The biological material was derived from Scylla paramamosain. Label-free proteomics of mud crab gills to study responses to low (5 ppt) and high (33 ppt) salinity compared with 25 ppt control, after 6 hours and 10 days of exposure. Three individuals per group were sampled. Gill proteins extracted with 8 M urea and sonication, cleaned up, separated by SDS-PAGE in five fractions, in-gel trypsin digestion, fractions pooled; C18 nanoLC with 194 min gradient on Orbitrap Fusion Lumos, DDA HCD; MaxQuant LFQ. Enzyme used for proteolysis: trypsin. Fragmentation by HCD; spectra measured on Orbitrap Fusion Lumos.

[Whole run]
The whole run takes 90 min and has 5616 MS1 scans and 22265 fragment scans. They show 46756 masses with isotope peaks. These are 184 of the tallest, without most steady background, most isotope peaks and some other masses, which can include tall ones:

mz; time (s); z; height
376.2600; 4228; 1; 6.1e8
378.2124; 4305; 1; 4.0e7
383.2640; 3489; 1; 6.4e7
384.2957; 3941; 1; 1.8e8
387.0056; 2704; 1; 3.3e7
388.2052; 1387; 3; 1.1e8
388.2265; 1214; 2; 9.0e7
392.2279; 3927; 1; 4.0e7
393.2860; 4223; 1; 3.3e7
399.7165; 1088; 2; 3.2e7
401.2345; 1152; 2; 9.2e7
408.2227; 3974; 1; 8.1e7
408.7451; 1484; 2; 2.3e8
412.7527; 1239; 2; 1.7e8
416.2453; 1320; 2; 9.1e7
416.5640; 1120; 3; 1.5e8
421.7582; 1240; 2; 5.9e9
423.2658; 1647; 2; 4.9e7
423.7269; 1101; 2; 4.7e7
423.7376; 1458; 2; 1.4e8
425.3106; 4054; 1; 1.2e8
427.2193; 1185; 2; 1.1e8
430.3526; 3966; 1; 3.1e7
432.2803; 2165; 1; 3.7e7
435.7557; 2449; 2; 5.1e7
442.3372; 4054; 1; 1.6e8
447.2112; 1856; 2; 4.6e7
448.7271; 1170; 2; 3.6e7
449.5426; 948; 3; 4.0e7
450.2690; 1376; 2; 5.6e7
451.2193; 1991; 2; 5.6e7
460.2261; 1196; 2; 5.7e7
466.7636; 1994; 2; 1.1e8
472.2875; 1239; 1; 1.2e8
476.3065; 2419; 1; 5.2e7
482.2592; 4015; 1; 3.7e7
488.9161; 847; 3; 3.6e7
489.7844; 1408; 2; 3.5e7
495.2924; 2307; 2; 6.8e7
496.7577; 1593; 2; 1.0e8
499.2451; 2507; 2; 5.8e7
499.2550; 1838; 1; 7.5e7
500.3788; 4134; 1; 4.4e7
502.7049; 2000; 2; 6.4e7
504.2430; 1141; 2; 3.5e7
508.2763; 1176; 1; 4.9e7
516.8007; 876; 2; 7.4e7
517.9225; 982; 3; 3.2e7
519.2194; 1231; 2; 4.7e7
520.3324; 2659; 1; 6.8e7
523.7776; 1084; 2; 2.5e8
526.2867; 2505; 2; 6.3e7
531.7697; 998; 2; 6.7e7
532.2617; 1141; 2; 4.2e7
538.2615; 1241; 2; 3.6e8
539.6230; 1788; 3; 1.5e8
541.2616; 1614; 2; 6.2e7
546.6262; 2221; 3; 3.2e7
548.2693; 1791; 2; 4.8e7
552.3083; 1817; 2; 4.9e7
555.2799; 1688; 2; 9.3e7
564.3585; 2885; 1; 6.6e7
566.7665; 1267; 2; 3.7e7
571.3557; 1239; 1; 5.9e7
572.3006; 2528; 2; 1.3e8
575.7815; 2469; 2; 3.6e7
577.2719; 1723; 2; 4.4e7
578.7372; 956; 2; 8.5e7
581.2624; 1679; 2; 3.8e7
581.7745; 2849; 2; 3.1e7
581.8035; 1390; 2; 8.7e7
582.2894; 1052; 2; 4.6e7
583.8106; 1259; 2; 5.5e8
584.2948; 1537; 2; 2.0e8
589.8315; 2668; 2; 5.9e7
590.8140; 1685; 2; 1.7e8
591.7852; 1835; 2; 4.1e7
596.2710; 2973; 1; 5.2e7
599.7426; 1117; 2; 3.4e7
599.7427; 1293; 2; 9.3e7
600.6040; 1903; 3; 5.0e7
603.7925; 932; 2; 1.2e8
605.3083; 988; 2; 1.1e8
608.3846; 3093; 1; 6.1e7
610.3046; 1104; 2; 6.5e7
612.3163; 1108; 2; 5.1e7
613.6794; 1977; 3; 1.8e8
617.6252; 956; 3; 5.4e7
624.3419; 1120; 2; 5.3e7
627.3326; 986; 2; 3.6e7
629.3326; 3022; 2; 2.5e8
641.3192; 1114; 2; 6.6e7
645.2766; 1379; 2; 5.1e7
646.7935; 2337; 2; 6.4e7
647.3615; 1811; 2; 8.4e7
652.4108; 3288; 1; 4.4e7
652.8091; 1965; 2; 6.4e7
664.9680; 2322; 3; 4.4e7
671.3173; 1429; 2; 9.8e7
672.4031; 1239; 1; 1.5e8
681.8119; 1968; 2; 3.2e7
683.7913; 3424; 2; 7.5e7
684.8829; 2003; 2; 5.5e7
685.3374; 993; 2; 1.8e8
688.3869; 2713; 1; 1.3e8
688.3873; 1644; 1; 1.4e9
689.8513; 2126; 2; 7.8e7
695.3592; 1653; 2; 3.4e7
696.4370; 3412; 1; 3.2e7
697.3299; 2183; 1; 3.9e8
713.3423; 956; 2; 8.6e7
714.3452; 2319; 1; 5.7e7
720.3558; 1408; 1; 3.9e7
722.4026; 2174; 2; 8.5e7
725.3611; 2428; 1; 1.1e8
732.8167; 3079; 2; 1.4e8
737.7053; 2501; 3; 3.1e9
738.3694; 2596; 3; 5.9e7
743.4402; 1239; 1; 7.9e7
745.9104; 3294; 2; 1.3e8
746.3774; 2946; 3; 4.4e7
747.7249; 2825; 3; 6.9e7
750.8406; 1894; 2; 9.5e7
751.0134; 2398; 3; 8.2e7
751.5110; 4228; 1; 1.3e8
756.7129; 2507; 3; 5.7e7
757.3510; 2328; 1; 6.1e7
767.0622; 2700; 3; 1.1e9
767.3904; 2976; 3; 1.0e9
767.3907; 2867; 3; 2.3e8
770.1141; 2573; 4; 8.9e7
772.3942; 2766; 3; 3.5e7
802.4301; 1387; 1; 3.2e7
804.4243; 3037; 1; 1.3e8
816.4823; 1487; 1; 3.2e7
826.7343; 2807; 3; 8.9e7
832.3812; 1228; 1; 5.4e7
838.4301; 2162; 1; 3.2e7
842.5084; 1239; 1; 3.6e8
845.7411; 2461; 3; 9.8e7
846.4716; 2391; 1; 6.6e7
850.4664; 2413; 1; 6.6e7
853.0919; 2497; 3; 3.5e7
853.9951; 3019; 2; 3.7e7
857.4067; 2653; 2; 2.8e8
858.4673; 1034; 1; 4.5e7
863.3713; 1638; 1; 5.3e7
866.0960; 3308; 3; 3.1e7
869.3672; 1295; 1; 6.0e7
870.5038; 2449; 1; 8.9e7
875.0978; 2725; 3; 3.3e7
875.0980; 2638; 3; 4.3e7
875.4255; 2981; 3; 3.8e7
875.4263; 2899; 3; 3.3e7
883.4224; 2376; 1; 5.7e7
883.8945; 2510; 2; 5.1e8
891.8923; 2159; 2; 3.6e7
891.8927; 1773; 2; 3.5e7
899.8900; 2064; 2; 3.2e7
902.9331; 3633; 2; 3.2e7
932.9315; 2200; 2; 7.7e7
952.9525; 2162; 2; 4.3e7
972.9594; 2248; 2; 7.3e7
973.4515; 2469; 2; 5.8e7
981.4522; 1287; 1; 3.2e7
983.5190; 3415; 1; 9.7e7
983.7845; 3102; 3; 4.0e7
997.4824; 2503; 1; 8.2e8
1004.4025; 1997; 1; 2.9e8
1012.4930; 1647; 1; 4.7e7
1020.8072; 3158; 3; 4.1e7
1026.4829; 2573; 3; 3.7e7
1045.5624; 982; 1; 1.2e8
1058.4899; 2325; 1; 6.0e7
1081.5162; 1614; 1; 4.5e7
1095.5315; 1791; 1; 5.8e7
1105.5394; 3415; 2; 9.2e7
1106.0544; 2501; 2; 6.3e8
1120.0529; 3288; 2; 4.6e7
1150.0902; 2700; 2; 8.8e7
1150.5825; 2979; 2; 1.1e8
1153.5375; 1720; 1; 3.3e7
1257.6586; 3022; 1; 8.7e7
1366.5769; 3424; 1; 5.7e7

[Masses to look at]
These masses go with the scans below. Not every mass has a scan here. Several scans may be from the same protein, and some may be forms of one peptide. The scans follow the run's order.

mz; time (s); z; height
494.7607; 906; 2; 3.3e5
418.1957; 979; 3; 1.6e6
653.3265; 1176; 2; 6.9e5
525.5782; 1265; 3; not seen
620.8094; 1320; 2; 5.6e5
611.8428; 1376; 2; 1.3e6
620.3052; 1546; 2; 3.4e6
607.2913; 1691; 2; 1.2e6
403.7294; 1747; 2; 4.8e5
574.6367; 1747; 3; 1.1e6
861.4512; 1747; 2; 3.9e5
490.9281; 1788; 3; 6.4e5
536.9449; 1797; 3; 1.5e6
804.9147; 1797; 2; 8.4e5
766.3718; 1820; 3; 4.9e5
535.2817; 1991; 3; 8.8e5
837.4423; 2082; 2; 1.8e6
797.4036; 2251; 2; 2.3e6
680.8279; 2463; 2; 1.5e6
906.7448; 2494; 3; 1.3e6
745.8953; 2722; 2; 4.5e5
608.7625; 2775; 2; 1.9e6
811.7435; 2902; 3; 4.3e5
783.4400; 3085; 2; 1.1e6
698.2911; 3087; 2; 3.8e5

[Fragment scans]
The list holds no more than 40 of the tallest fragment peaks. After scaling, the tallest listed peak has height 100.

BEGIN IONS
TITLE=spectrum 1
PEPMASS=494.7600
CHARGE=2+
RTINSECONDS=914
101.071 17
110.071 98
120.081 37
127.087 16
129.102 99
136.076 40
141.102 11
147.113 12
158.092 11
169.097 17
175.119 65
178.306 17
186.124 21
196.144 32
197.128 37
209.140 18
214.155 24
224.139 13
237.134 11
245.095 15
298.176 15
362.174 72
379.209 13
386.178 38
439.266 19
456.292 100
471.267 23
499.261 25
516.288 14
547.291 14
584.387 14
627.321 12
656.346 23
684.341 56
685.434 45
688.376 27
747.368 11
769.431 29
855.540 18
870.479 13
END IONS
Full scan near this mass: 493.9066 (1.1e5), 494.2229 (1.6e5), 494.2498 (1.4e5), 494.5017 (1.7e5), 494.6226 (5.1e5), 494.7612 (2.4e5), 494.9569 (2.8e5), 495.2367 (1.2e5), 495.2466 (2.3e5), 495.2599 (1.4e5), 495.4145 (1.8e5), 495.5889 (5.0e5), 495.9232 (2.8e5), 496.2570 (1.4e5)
Leading candidate: QLAEGKPM(ox)V [moderate]
Assignments: 362.174 [y3], 547.291 [y5], 747.368 [y7], 298.176 [y3-CH4SO], 224.139 [b2-H2O], 101.071 [a1], 214.155 [a2]

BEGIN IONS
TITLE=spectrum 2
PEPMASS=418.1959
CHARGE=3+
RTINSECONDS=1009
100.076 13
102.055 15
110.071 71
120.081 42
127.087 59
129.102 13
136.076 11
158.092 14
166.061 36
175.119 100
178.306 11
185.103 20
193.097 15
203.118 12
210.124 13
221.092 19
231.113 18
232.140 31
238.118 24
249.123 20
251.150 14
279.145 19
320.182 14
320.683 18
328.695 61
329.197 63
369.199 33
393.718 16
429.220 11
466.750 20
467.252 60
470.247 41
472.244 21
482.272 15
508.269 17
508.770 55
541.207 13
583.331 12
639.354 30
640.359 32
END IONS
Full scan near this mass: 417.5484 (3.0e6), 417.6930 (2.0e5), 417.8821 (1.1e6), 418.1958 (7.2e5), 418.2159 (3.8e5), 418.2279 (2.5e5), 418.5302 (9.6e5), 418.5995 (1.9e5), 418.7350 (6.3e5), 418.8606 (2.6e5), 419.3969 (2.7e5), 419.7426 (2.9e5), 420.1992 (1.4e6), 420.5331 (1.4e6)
Leading candidate: (fo)-HLM(ox)DELTHGR [strong]
Assignments: 175.119 [y1], 232.140 [y2], 369.199 [y3], 185.103 [y3²⁺], 470.247 [y4], 583.331 [y5], 166.061 [b1], 279.145 [b2], 541.207 [b4], 158.092 [y1-NH3], 251.150 [a2], 102.055 [immonium E], 110.071 [immonium H]

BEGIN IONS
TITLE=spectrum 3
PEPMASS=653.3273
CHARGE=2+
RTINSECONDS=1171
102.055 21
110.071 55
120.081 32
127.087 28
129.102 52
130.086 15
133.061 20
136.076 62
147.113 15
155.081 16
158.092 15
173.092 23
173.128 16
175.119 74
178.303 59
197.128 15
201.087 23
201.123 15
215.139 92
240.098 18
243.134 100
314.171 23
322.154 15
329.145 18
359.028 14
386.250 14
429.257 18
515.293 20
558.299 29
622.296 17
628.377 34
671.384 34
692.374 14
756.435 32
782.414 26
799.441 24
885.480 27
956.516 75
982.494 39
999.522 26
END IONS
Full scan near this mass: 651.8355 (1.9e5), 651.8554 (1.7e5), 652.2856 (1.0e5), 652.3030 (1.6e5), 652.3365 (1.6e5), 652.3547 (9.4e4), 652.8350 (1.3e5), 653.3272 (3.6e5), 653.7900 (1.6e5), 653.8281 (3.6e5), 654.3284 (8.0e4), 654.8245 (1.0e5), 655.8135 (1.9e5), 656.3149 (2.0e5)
Leading candidate: LEAEQLEK(carb)M(ox)R [strong]
Assignments: 175.119 [y1], 322.154 [y2], 622.296 [y4], 243.134 [b2], 314.171 [b3], 158.092 [y1-NH3], 429.257 [y3-CH4SO], 558.299 [y4-CH4SO], 671.384 [y5-CH4SO], 799.441 [y6-CH4SO], 999.522 [y8-CH4SO], 215.139 [a2], 329.145 [AEQ internal], 102.055 [immonium E]

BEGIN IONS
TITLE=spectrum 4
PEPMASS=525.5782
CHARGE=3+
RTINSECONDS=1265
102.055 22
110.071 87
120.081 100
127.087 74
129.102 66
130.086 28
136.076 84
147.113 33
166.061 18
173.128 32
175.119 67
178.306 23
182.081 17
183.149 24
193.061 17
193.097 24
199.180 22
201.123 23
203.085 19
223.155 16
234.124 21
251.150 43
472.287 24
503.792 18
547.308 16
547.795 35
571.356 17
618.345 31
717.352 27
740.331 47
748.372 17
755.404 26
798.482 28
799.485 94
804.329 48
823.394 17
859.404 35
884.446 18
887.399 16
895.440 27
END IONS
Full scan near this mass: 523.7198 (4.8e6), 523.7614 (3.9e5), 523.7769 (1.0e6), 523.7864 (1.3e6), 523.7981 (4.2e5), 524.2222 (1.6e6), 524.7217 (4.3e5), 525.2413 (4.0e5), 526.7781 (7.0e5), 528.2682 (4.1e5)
Leading candidate: M(ox)M(ox)ADPLEHATGLEK [strong]
Assignments: 147.113 [y1], 547.308 [y5], 618.345 [y6], 755.404 [y7], 884.446 [y8], 547.795 [y10²⁺], 129.102 [y1-H2O], 130.086 [y1-NH3], 102.055 [immonium E], 110.071 [immonium H]

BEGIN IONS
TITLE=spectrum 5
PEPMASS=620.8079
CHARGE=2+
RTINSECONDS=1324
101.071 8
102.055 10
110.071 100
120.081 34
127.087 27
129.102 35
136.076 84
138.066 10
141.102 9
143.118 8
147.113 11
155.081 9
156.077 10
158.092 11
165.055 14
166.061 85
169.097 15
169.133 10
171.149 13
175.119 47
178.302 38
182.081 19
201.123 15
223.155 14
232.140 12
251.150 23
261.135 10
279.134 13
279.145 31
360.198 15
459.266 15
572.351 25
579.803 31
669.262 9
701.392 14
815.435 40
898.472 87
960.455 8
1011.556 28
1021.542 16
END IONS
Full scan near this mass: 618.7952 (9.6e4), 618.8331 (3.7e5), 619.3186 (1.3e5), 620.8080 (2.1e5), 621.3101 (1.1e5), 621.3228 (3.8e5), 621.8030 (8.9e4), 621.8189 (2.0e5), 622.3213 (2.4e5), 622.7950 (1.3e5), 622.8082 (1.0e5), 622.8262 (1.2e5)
Leading candidate: (fo)-HLM(ox)NELVQGR [strong]
Assignments: 175.119 [y1], 232.140 [y2], 360.198 [y3], 459.266 [y4], 572.351 [y5], 701.392 [y6], 815.435 [y7], 166.061 [b1], 279.145 [b2], 669.262 [b5], 158.092 [y1-NH3], 898.472 [y8-CH4SO], 1011.556 [y9-CH4SO], 261.135 [b2-H2O], 138.066 [a1], 251.150 [a2], 101.071 [immonium Q], 102.055 [immonium E], 110.071 [immonium H]

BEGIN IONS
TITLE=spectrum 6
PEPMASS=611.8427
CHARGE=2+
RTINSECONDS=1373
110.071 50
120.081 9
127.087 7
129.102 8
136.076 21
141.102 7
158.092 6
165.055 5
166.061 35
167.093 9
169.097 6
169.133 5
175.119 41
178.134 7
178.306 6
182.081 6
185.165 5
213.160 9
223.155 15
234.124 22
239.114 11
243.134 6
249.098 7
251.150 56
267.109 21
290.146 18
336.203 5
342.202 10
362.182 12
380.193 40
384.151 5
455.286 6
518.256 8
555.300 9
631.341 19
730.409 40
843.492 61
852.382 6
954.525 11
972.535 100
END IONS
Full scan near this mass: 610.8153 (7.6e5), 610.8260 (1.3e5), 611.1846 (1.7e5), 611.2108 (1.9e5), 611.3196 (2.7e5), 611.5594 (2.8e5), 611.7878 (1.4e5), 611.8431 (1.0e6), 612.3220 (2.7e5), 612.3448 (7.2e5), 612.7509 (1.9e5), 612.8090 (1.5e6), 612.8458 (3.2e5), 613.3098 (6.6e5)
Leading candidate: IHEIVLVEDR [very strong]
Assignments: 175.119 [y1], 290.146 [y2], 518.256 [y4], 631.341 [y5], 730.409 [y6], 843.492 [y7], 972.535 [y8], 555.300 [y9²⁺], 251.150 [b2], 380.193 [b3], 158.092 [y1-NH3], 954.525 [y8-H2O], 362.182 [b3-H2O], 223.155 [a2], 185.165 [IV-CO internal], 213.160 [IV internal], 239.114 [HE-CO internal], 243.134 [EI internal], 249.098 [HE-H2O internal], 267.109 [HE internal], 342.202 [EIV internal], 455.286 [EIVL internal], 110.071 [immonium H]

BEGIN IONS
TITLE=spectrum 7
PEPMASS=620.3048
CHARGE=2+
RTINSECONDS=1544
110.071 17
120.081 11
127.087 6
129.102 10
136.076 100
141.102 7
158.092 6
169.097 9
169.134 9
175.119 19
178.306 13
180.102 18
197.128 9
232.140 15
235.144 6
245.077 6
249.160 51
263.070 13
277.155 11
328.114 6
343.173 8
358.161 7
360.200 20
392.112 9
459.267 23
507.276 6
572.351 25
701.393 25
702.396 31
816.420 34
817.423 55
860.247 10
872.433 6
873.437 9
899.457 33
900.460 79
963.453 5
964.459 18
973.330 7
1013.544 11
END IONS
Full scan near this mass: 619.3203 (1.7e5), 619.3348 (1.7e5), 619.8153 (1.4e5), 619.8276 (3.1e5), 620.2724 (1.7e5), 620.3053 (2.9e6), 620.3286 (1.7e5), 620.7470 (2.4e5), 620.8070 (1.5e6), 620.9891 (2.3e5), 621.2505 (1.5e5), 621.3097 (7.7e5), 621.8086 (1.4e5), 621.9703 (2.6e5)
Leading candidate: YLM(ox)DELVQGR [very strong]
Assignments: 175.119 [y1], 232.140 [y2], 360.200 [y3], 459.267 [y4], 572.351 [y5], 701.393 [y6], 816.420 [y7], 963.453 [y8], 277.155 [b2], 158.092 [y1-NH3], 343.173 [y3-NH3], 899.457 [y8-CH4SO], 249.160 [a2], 245.077 [DE internal], 263.070 [M(ox)D internal], 358.161 [DEL internal], 392.112 [M(ox)DE internal], 136.076 [immonium Y]

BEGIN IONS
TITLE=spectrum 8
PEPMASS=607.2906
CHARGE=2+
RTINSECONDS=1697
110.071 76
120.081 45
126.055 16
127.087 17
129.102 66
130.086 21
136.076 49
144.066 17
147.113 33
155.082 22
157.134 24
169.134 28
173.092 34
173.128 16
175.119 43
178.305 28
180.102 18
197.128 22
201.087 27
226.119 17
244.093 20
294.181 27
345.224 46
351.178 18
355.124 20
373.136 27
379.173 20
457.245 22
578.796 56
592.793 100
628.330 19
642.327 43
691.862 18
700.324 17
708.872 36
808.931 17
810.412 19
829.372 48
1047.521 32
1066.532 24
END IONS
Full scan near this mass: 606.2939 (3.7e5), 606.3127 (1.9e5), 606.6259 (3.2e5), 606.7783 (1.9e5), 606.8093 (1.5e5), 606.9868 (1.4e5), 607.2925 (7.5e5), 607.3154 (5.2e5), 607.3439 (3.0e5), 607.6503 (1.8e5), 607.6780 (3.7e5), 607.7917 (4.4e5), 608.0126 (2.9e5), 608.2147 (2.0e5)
Leading candidate: EAAIEDQYFK [very strong]
Assignments: 147.113 [y1], 294.181 [y2], 457.245 [y3], 700.324 [y5], 829.372 [y6], 201.087 [b2], 129.102 [y1-H2O], 130.086 [y1-NH3], 173.092 [a2], 355.124 [EDQ-H2O internal], 373.136 [EDQ internal], 120.081 [immonium F], 136.076 [immonium Y]

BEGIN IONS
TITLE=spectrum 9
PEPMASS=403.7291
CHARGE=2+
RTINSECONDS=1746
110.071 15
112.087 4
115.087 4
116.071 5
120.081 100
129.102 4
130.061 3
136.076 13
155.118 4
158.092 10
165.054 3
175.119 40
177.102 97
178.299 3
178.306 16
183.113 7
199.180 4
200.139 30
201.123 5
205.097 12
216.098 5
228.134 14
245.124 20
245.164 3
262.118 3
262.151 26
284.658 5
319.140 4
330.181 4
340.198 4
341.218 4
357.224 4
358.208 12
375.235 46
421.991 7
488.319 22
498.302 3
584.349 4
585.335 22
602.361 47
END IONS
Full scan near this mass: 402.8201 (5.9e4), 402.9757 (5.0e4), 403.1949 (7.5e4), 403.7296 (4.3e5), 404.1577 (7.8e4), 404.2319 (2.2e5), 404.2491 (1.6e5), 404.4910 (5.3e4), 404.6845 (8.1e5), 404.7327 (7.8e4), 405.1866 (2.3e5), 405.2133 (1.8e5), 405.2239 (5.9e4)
Leading candidate: GFNILSR [very strong]
Assignments: 175.119 [y1], 262.151 [y2], 375.235 [y3], 488.319 [y4], 602.361 [y5], 205.097 [b2], 319.140 [b3], 158.092 [y1-NH3], 245.124 [y2-NH3], 357.224 [y3-H2O], 358.208 [y3-NH3], 584.349 [y5-H2O], 585.335 [y5-NH3], 177.102 [a2], 183.113 [LS-H2O internal], 200.139 [NI-CO internal], 201.123 [LS internal], 228.134 [NI internal], 262.118 [FN internal], 341.218 [NIL internal], 112.087 [immonium R-NH3], 120.081 [immonium F]

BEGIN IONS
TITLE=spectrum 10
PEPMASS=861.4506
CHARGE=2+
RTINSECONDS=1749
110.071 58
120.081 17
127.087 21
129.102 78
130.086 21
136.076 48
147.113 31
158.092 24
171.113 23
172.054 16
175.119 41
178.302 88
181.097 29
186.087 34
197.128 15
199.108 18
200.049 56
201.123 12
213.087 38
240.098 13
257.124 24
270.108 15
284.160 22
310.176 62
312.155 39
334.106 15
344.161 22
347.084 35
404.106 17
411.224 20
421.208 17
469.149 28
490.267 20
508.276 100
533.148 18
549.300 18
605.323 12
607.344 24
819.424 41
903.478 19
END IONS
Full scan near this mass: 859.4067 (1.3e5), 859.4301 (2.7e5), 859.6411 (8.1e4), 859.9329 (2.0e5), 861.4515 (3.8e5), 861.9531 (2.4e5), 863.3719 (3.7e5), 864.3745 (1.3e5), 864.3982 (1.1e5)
Leading candidate: KSSEASITVPDVPTYK [strong]
Assignments: 147.113 [y1], 310.176 [y2], 411.224 [y3], 508.276 [y4], 607.344 [y5], 819.424 [y7], 903.478 [b9], 129.102 [y1-H2O], 130.086 [y1-NH3], 490.267 [y4-H2O], 199.108 [b2-NH3], 312.155 [VPD internal], 136.076 [immonium Y]

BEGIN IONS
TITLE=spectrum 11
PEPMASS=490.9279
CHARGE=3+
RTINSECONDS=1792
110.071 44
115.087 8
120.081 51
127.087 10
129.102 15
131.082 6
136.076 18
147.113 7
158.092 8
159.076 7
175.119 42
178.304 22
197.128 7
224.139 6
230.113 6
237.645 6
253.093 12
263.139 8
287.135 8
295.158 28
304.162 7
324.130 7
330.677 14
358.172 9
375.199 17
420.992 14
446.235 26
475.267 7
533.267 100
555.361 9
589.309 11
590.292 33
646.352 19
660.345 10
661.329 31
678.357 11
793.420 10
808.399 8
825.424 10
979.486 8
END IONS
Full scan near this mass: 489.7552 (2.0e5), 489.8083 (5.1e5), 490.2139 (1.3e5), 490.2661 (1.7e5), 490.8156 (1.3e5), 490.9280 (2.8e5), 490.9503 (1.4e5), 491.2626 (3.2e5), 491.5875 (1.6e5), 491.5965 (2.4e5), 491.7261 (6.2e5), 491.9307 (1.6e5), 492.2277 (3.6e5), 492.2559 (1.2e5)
Leading candidate: QLIHDAFISAAER [very strong]
Assignments: 175.119 [y1], 304.162 [y2], 375.199 [y3], 446.235 [y4], 533.267 [y5], 646.352 [y6], 793.420 [y7], 979.486 [y9], 678.357 [b6], 825.424 [b7], 158.092 [y1-NH3], 287.135 [y2-NH3], 358.172 [y3-NH3], 224.139 [b2-H2O], 475.267 [b4-NH3], 237.645 [b4-H2O²⁺], 589.309 [b5-H2O], 590.292 [b5-NH3], 295.158 [b5-H2O²⁺], 660.345 [b6-H2O], 661.329 [b6-NH3], 330.677 [b6-H2O²⁺], 808.399 [b7-NH3], 131.082 [SA-CO internal], 159.076 [SA internal], 230.113 [SAA internal], 253.093 [HD internal], 324.130 [HDA internal], 110.071 [immonium H], 120.081 [immonium F]

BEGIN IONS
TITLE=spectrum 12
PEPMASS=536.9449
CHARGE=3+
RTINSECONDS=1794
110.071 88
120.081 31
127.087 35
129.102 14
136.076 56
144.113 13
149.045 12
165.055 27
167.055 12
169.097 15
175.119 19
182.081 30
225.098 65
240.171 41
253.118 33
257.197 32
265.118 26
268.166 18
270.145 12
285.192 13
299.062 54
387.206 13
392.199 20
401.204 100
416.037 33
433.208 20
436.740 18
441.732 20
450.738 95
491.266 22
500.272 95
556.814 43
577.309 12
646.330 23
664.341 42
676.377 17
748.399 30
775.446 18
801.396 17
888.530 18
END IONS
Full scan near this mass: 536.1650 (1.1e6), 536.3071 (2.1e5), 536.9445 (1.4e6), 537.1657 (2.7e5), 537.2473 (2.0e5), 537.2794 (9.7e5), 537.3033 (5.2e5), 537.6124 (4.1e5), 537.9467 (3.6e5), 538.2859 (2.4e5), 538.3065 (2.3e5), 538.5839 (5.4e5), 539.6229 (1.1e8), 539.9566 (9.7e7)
Leading candidate: HSPLTQHVVLPAM(ox)Y [very strong]
Assignments: 182.081 [y1], 225.098 [b2], 664.341 [b6], 801.396 [b7], 401.204 [b7²⁺], 450.738 [b8²⁺], 500.272 [b9²⁺], 556.814 [b10²⁺], 265.118 [y2-CH4SO], 433.208 [y4-CH4SO], 646.330 [b6-H2O], 392.199 [b7-H2O²⁺], 441.732 [b8-H2O²⁺], 491.266 [b9-H2O²⁺], 169.097 [PA internal], 577.309 [PLTQH internal], 676.377 [PLTQHV internal], 110.071 [immonium H], 136.076 [immonium Y]

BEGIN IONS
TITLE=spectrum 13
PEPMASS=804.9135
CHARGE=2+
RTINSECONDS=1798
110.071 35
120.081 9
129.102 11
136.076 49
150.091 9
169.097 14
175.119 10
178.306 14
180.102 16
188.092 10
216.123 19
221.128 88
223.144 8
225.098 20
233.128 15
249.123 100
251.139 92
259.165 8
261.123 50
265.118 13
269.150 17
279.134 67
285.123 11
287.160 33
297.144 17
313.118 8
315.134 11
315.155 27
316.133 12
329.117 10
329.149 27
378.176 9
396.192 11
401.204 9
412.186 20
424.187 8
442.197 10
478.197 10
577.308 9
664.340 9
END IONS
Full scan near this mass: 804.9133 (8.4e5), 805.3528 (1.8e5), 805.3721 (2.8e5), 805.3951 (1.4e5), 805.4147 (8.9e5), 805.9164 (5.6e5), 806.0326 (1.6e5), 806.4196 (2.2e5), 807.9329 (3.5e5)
Leading candidate: HSPLTQHVVLPAM(ox)Y [weak]
Assignments: 329.117 [y2], 225.098 [b2], 664.340 [b6], 401.204 [b7²⁺], 265.118 [y2-CH4SO], 110.071 [immonium H], 136.076 [immonium Y]

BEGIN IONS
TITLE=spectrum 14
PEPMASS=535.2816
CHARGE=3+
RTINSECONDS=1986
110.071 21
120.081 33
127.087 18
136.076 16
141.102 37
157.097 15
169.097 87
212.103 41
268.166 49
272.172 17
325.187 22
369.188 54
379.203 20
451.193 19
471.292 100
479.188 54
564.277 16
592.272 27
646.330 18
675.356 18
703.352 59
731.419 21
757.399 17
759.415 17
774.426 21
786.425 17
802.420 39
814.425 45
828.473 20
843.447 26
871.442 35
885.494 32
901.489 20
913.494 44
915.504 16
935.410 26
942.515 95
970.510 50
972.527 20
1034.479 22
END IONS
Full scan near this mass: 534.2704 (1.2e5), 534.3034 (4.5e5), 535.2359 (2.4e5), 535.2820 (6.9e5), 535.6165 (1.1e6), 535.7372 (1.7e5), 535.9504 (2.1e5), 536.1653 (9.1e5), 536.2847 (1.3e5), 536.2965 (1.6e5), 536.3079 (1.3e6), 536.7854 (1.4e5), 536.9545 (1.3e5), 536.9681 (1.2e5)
Leading candidate: VPDEHIVDEVPNIK [strong]
Assignments: 471.292 [y4], 814.425 [y7], 913.494 [y8], 1034.479 [b9], 802.420 [prec²⁺], 110.071 [immonium H]

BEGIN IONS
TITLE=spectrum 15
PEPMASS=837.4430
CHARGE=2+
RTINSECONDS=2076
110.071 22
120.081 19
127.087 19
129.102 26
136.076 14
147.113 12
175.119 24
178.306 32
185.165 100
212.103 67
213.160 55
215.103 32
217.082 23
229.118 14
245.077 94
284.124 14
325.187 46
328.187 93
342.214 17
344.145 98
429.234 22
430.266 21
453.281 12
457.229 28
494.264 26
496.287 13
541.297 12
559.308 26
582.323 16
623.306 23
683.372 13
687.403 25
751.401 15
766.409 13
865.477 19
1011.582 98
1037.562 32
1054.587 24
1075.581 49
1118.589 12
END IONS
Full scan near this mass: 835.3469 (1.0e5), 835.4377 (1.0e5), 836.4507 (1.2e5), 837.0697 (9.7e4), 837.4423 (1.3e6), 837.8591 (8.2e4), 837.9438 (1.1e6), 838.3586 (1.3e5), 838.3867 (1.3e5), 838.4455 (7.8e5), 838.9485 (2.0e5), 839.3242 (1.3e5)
Leading candidate: unassigned

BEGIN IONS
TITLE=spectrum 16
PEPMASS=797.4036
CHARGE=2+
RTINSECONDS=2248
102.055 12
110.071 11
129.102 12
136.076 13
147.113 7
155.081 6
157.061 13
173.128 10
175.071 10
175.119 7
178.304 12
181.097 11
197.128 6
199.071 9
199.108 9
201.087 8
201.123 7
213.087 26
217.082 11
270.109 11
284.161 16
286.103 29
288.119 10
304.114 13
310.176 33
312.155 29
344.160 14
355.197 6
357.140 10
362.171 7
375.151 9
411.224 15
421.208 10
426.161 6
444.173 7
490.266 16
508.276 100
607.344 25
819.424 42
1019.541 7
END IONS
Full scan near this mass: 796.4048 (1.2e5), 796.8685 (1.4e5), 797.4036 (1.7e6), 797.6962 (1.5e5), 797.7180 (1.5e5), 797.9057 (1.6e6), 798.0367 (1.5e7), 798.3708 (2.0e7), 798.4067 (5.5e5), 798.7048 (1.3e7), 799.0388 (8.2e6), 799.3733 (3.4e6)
Relative to scan 10, this peptide measures about 128.09 Da lighter. Recurring here: scan 10's y1, y2, y3, y4, y5 and y7.
Leading candidate: SSEASITVPDVPTYK [very strong]
Assignments: 147.113 [y1], 310.176 [y2], 411.224 [y3], 508.276 [y4], 607.344 [y5], 819.424 [y7], 1019.541 [y9], 175.071 [b2], 304.114 [b3], 375.151 [b4], 129.102 [y1-H2O], 490.266 [y4-H2O], 157.061 [b2-H2O], 286.103 [b3-H2O], 357.140 [b4-H2O], 444.173 [b5-H2O], 173.128 [SI-CO internal], 181.097 [PT-H2O internal], 197.128 [VP internal], 199.071 [SE-H2O internal], 199.108 [PT internal], 201.087 [EA internal], 201.123 [SI internal], 213.087 [PD internal], 217.082 [SE internal], 270.109 [SEA-H2O internal], 288.119 [SEA internal], 312.155 [VPD internal], 344.160 [PTY-H2O internal], 362.171 [PTY internal], 102.055 [immonium E], 136.076 [immonium Y]

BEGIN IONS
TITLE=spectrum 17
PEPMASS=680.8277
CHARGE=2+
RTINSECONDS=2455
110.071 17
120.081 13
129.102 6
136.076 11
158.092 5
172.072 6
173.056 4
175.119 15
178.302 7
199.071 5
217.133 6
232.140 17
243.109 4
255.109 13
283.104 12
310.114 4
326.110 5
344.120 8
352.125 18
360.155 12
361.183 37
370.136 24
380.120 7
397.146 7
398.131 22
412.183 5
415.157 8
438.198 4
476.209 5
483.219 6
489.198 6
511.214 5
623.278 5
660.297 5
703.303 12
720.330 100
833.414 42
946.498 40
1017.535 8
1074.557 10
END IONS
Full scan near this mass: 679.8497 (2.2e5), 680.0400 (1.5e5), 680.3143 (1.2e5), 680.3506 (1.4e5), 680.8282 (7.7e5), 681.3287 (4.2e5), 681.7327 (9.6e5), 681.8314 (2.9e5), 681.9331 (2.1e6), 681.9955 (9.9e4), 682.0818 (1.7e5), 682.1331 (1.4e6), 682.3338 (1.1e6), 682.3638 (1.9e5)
Leading candidate: DGNGAIIPFDEGR [very strong]
Assignments: 175.119 [y1], 232.140 [y2], 361.183 [y3], 476.209 [y4], 623.278 [y5], 720.330 [y6], 833.414 [y7], 946.498 [y8], 1017.535 [y9], 1074.557 [y10], 173.056 [b2], 344.120 [b4], 415.157 [b5], 158.092 [y1-NH3], 703.303 [y6-NH3], 326.110 [b4-H2O], 397.146 [b5-H2O], 398.131 [b5-NH3], 511.214 [b6-NH3], 172.072 [GN internal], 243.109 [NGA internal], 360.155 [PFD internal], 489.198 [PFDE internal], 120.081 [immonium F]

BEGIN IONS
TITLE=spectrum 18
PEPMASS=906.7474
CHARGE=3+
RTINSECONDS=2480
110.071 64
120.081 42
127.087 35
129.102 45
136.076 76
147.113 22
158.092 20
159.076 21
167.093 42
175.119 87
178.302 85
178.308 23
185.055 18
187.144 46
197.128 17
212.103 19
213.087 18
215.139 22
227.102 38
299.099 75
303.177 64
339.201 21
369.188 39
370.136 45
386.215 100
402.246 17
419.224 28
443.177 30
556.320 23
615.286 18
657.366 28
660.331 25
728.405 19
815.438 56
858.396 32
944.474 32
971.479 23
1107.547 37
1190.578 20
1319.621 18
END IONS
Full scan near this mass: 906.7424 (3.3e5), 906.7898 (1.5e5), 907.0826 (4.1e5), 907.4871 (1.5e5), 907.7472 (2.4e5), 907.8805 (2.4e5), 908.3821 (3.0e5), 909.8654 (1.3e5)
Leading candidate: TLTEM(ox)TEATQN(deam)LEMYESATGIPNR isolated at M+1 [moderate]; or TLTEM(ox)TEATQ(deam)NLEMYESATGIPNR isolated at M+1 [very weak]
Assignments (best match): 175.119 [y1], 386.215 [y3], 556.320 [y5], 657.366 [y6], 728.405 [y7], 815.438 [y8], 944.474 [y9], 1107.547 [y10], 215.139 [b2], 158.092 [y1-NH3], 369.188 [y3-NH3], 197.128 [b2-H2O], 187.144 [a2], 159.076 [SA internal], 212.103 [PN internal], 136.076 [immonium Y]

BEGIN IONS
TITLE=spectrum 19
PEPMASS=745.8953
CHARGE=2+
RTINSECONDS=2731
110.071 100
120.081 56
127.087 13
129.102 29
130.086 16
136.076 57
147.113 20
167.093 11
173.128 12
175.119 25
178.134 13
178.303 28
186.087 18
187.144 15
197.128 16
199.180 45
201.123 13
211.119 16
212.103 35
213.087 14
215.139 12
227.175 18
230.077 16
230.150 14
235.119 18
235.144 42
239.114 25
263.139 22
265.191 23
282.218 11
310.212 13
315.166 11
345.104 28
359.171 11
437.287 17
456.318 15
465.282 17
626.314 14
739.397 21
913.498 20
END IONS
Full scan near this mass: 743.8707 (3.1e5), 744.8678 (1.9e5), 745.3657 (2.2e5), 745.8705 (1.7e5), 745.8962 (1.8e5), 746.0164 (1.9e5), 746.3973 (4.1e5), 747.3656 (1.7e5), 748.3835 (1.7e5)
Leading candidate: no confident match

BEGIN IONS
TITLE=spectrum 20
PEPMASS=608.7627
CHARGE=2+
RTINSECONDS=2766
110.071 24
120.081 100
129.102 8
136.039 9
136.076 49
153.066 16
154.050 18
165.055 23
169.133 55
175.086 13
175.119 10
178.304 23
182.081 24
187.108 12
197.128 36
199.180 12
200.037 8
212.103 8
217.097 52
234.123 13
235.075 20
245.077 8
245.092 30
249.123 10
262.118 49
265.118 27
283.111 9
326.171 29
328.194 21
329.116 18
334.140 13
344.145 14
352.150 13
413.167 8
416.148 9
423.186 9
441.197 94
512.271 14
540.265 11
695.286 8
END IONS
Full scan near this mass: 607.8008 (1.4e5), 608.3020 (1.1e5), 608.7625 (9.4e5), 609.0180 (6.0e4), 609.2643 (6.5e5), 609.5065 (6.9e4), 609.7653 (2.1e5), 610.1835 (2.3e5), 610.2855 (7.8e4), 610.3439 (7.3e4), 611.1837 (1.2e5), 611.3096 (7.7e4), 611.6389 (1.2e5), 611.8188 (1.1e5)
Leading candidate: FNPVEDVSM(ox)Y [moderate]
Assignments: 182.081 [y1], 329.116 [y2], 416.148 [y3], 262.118 [b2], 265.118 [y2-CH4SO], 352.150 [y3-CH4SO], 695.286 [y6-CH4SO], 245.092 [b2-NH3], 234.123 [a2], 326.171 [PVE internal], 344.145 [VED internal], 441.197 [PVED internal], 540.265 [PVEDV internal], 120.081 [immonium F], 136.076 [immonium Y]

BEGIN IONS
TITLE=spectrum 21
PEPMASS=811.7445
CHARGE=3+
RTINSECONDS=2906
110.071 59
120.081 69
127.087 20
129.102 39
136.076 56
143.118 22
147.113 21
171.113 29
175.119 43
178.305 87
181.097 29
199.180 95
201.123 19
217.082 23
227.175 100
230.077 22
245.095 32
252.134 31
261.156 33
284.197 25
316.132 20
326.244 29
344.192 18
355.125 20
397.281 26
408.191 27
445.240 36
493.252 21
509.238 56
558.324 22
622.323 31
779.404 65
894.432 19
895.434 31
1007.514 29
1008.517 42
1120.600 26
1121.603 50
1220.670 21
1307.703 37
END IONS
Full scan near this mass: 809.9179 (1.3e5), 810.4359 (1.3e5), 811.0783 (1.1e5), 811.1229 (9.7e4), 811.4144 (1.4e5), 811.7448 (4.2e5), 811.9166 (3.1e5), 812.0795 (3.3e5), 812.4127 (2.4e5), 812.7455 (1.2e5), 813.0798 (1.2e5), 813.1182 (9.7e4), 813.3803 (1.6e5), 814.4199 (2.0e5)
Leading candidate: LLVAVTDAQQDVNDESIITM(ox)NK [strong]
Assignments: 147.113 [y1], 261.156 [y2], 408.191 [y3], 509.238 [y4], 622.323 [y5], 227.175 [b2], 326.244 [b3], 397.281 [b4], 129.102 [y1-H2O], 344.192 [y3-CH4SO], 445.240 [y4-CH4SO], 558.324 [y5-CH4SO], 199.180 [a2], 284.197 [LVA internal]

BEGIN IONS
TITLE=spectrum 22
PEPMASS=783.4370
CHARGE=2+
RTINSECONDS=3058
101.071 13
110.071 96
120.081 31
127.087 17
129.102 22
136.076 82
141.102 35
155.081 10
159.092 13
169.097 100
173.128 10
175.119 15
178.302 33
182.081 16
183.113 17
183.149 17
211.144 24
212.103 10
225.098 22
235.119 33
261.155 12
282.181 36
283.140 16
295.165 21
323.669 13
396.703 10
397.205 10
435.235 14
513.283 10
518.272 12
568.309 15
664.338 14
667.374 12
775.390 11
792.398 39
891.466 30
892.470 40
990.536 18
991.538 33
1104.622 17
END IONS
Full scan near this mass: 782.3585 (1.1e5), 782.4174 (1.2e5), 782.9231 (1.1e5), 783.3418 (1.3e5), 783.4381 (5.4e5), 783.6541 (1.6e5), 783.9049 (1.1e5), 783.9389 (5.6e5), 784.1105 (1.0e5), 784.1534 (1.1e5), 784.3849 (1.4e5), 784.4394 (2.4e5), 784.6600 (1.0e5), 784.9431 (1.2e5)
Leading candidate: HSPLTQQVVLPAIY [very strong]
Assignments: 182.081 [y1], 295.165 [y2], 225.098 [b2], 435.235 [b4], 664.338 [b6], 792.398 [b7], 396.703 [b7²⁺], 891.466 [b8], 990.536 [b9], 518.272 [b5-H2O], 282.181 [LPA internal], 568.309 [PLTQQ internal], 667.374 [PLTQQV internal], 101.071 [immonium Q], 110.071 [immonium H], 136.076 [immonium Y], 397.205 [b7²⁺ iso1]

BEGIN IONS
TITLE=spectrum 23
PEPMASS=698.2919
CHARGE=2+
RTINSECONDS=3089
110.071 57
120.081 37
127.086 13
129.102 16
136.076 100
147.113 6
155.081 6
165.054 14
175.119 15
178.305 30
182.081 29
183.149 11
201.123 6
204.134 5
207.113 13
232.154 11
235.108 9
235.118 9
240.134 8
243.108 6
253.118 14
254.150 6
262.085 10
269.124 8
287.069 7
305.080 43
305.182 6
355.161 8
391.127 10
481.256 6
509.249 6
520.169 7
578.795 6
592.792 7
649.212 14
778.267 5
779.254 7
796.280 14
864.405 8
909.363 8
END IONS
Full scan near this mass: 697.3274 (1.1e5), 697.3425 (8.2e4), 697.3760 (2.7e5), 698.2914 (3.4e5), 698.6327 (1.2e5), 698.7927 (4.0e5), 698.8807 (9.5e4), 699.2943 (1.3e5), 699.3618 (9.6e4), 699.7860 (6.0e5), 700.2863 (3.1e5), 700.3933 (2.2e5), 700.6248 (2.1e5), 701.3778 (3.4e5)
Leading candidate: M(ox)NEEEFIYAAY [very strong]
Assignments: 182.081 [y1], 253.118 [y2], 262.085 [b2], 391.127 [b3], 520.169 [b4], 649.212 [b5], 796.280 [b6], 909.363 [b7], 235.108 [y2-H2O], 778.267 [b6-H2O], 779.254 [b6-NH3], 120.081 [immonium F], 136.076 [immonium Y]

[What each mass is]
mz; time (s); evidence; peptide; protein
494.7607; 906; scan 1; QLAEGKPM(ox)V (uncertain); Uncharacterized protein (A0AAW0UR79), if the peptide is right
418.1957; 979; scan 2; (fo)-HLM(ox)DELTHGR; Cryptocyanin (A0AAW0UDB6)
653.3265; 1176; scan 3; LEAEQLEK(carb)M(ox)R; ATP synthase F1 subunit epsilon (A0AAW0TUI9)
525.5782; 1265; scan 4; M(ox)M(ox)ADPLEHATGLEK; Uncharacterized protein (A0AAW0UR79)
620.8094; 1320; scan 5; (fo)-HLM(ox)NELVQGR; a variant or close relative of Cryptocyanin (A0AAW0UDB6)
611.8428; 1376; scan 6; IHEIVLVEDR; a variant or close relative of Cryptocyanin (A0AAW0UDB6)
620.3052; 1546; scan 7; YLM(ox)DELVQGR; a variant or close relative of Cryptocyanin (A0AAW0UDB6)
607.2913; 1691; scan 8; EAAIEDQYFK; ATP synthase F1 subunit epsilon (A0AAW0TUI9)
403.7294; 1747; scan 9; GFNILSR; Proteasome subunit beta (A0AAW0TZX2)
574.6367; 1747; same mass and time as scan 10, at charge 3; KSSEASITVPDVPTYK; Cryptocyanin (A0AAW0UDB6)
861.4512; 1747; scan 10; KSSEASITVPDVPTYK; Cryptocyanin (A0AAW0UDB6)
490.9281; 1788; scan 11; QLIHDAFISAAER; Proteasome subunit beta (A0AAW0TZX2)
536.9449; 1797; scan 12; HSPLTQHVVLPAM(ox)Y; Cryptocyanin (A0AAW0UDB6)
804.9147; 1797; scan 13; HSPLTQHVVLPAM(ox)Y (only a guess); Cryptocyanin (A0AAW0UDB6), if the peptide is right
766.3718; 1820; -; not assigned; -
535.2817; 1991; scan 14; VPDEHIVDEVPNIK; Cryptocyanin (A0AAW0UDB6)
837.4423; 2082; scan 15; not assigned; -
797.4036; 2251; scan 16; SSEASITVPDVPTYK; Cryptocyanin (A0AAW0UDB6)
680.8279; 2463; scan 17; DGNGAIIPFDEGR; Cryptocyanin (A0AAW0UDB6)
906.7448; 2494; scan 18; TLTEM(ox)TEATQN(deam)LEMYESATGIPNR isolated at M+1 (uncertain); a variant or close relative of Cryptocyanin (A0AAW0UDB6)
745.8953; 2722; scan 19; not assigned; -
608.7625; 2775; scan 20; FNPVEDVSM(ox)Y (uncertain); a variant or close relative of Cryptocyanin (A0AAW0UDB6), if the peptide is right
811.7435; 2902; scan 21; LLVAVTDAQQDVNDESIITM(ox)NK; Cryptocyanin (A0AAW0UDB6)
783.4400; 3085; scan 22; HSPLTQQVVLPAIY; a variant or close relative of Cryptocyanin (A0AAW0UDB6)
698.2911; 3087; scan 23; M(ox)NEEEFIYAAY; a variant or close relative of Cryptocyanin (A0AAW0UDB6)

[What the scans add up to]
- Scans 2, 5, 6, 7, 10, 12, 14, 16, 17, 18, 21, 22 and 23: 13 peptides of Cryptocyanin (O3P69_003805, A0AAW0UDB6) or of its close relatives. Scans 13 and 20 may belong here too.
- Scans 3 and 8: 2 peptides of ATP synthase F1 subunit epsilon (O3P69_017098, A0AAW0TUI9). These scans cover residues 131-140 and 142-151 of its 183 residues.
- Scans 9 and 11: 2 peptides of Proteasome subunit beta (O3P69_014914, A0AAW0TZX2). These scans cover residues 50-56 and 176-188 of its 216 residues.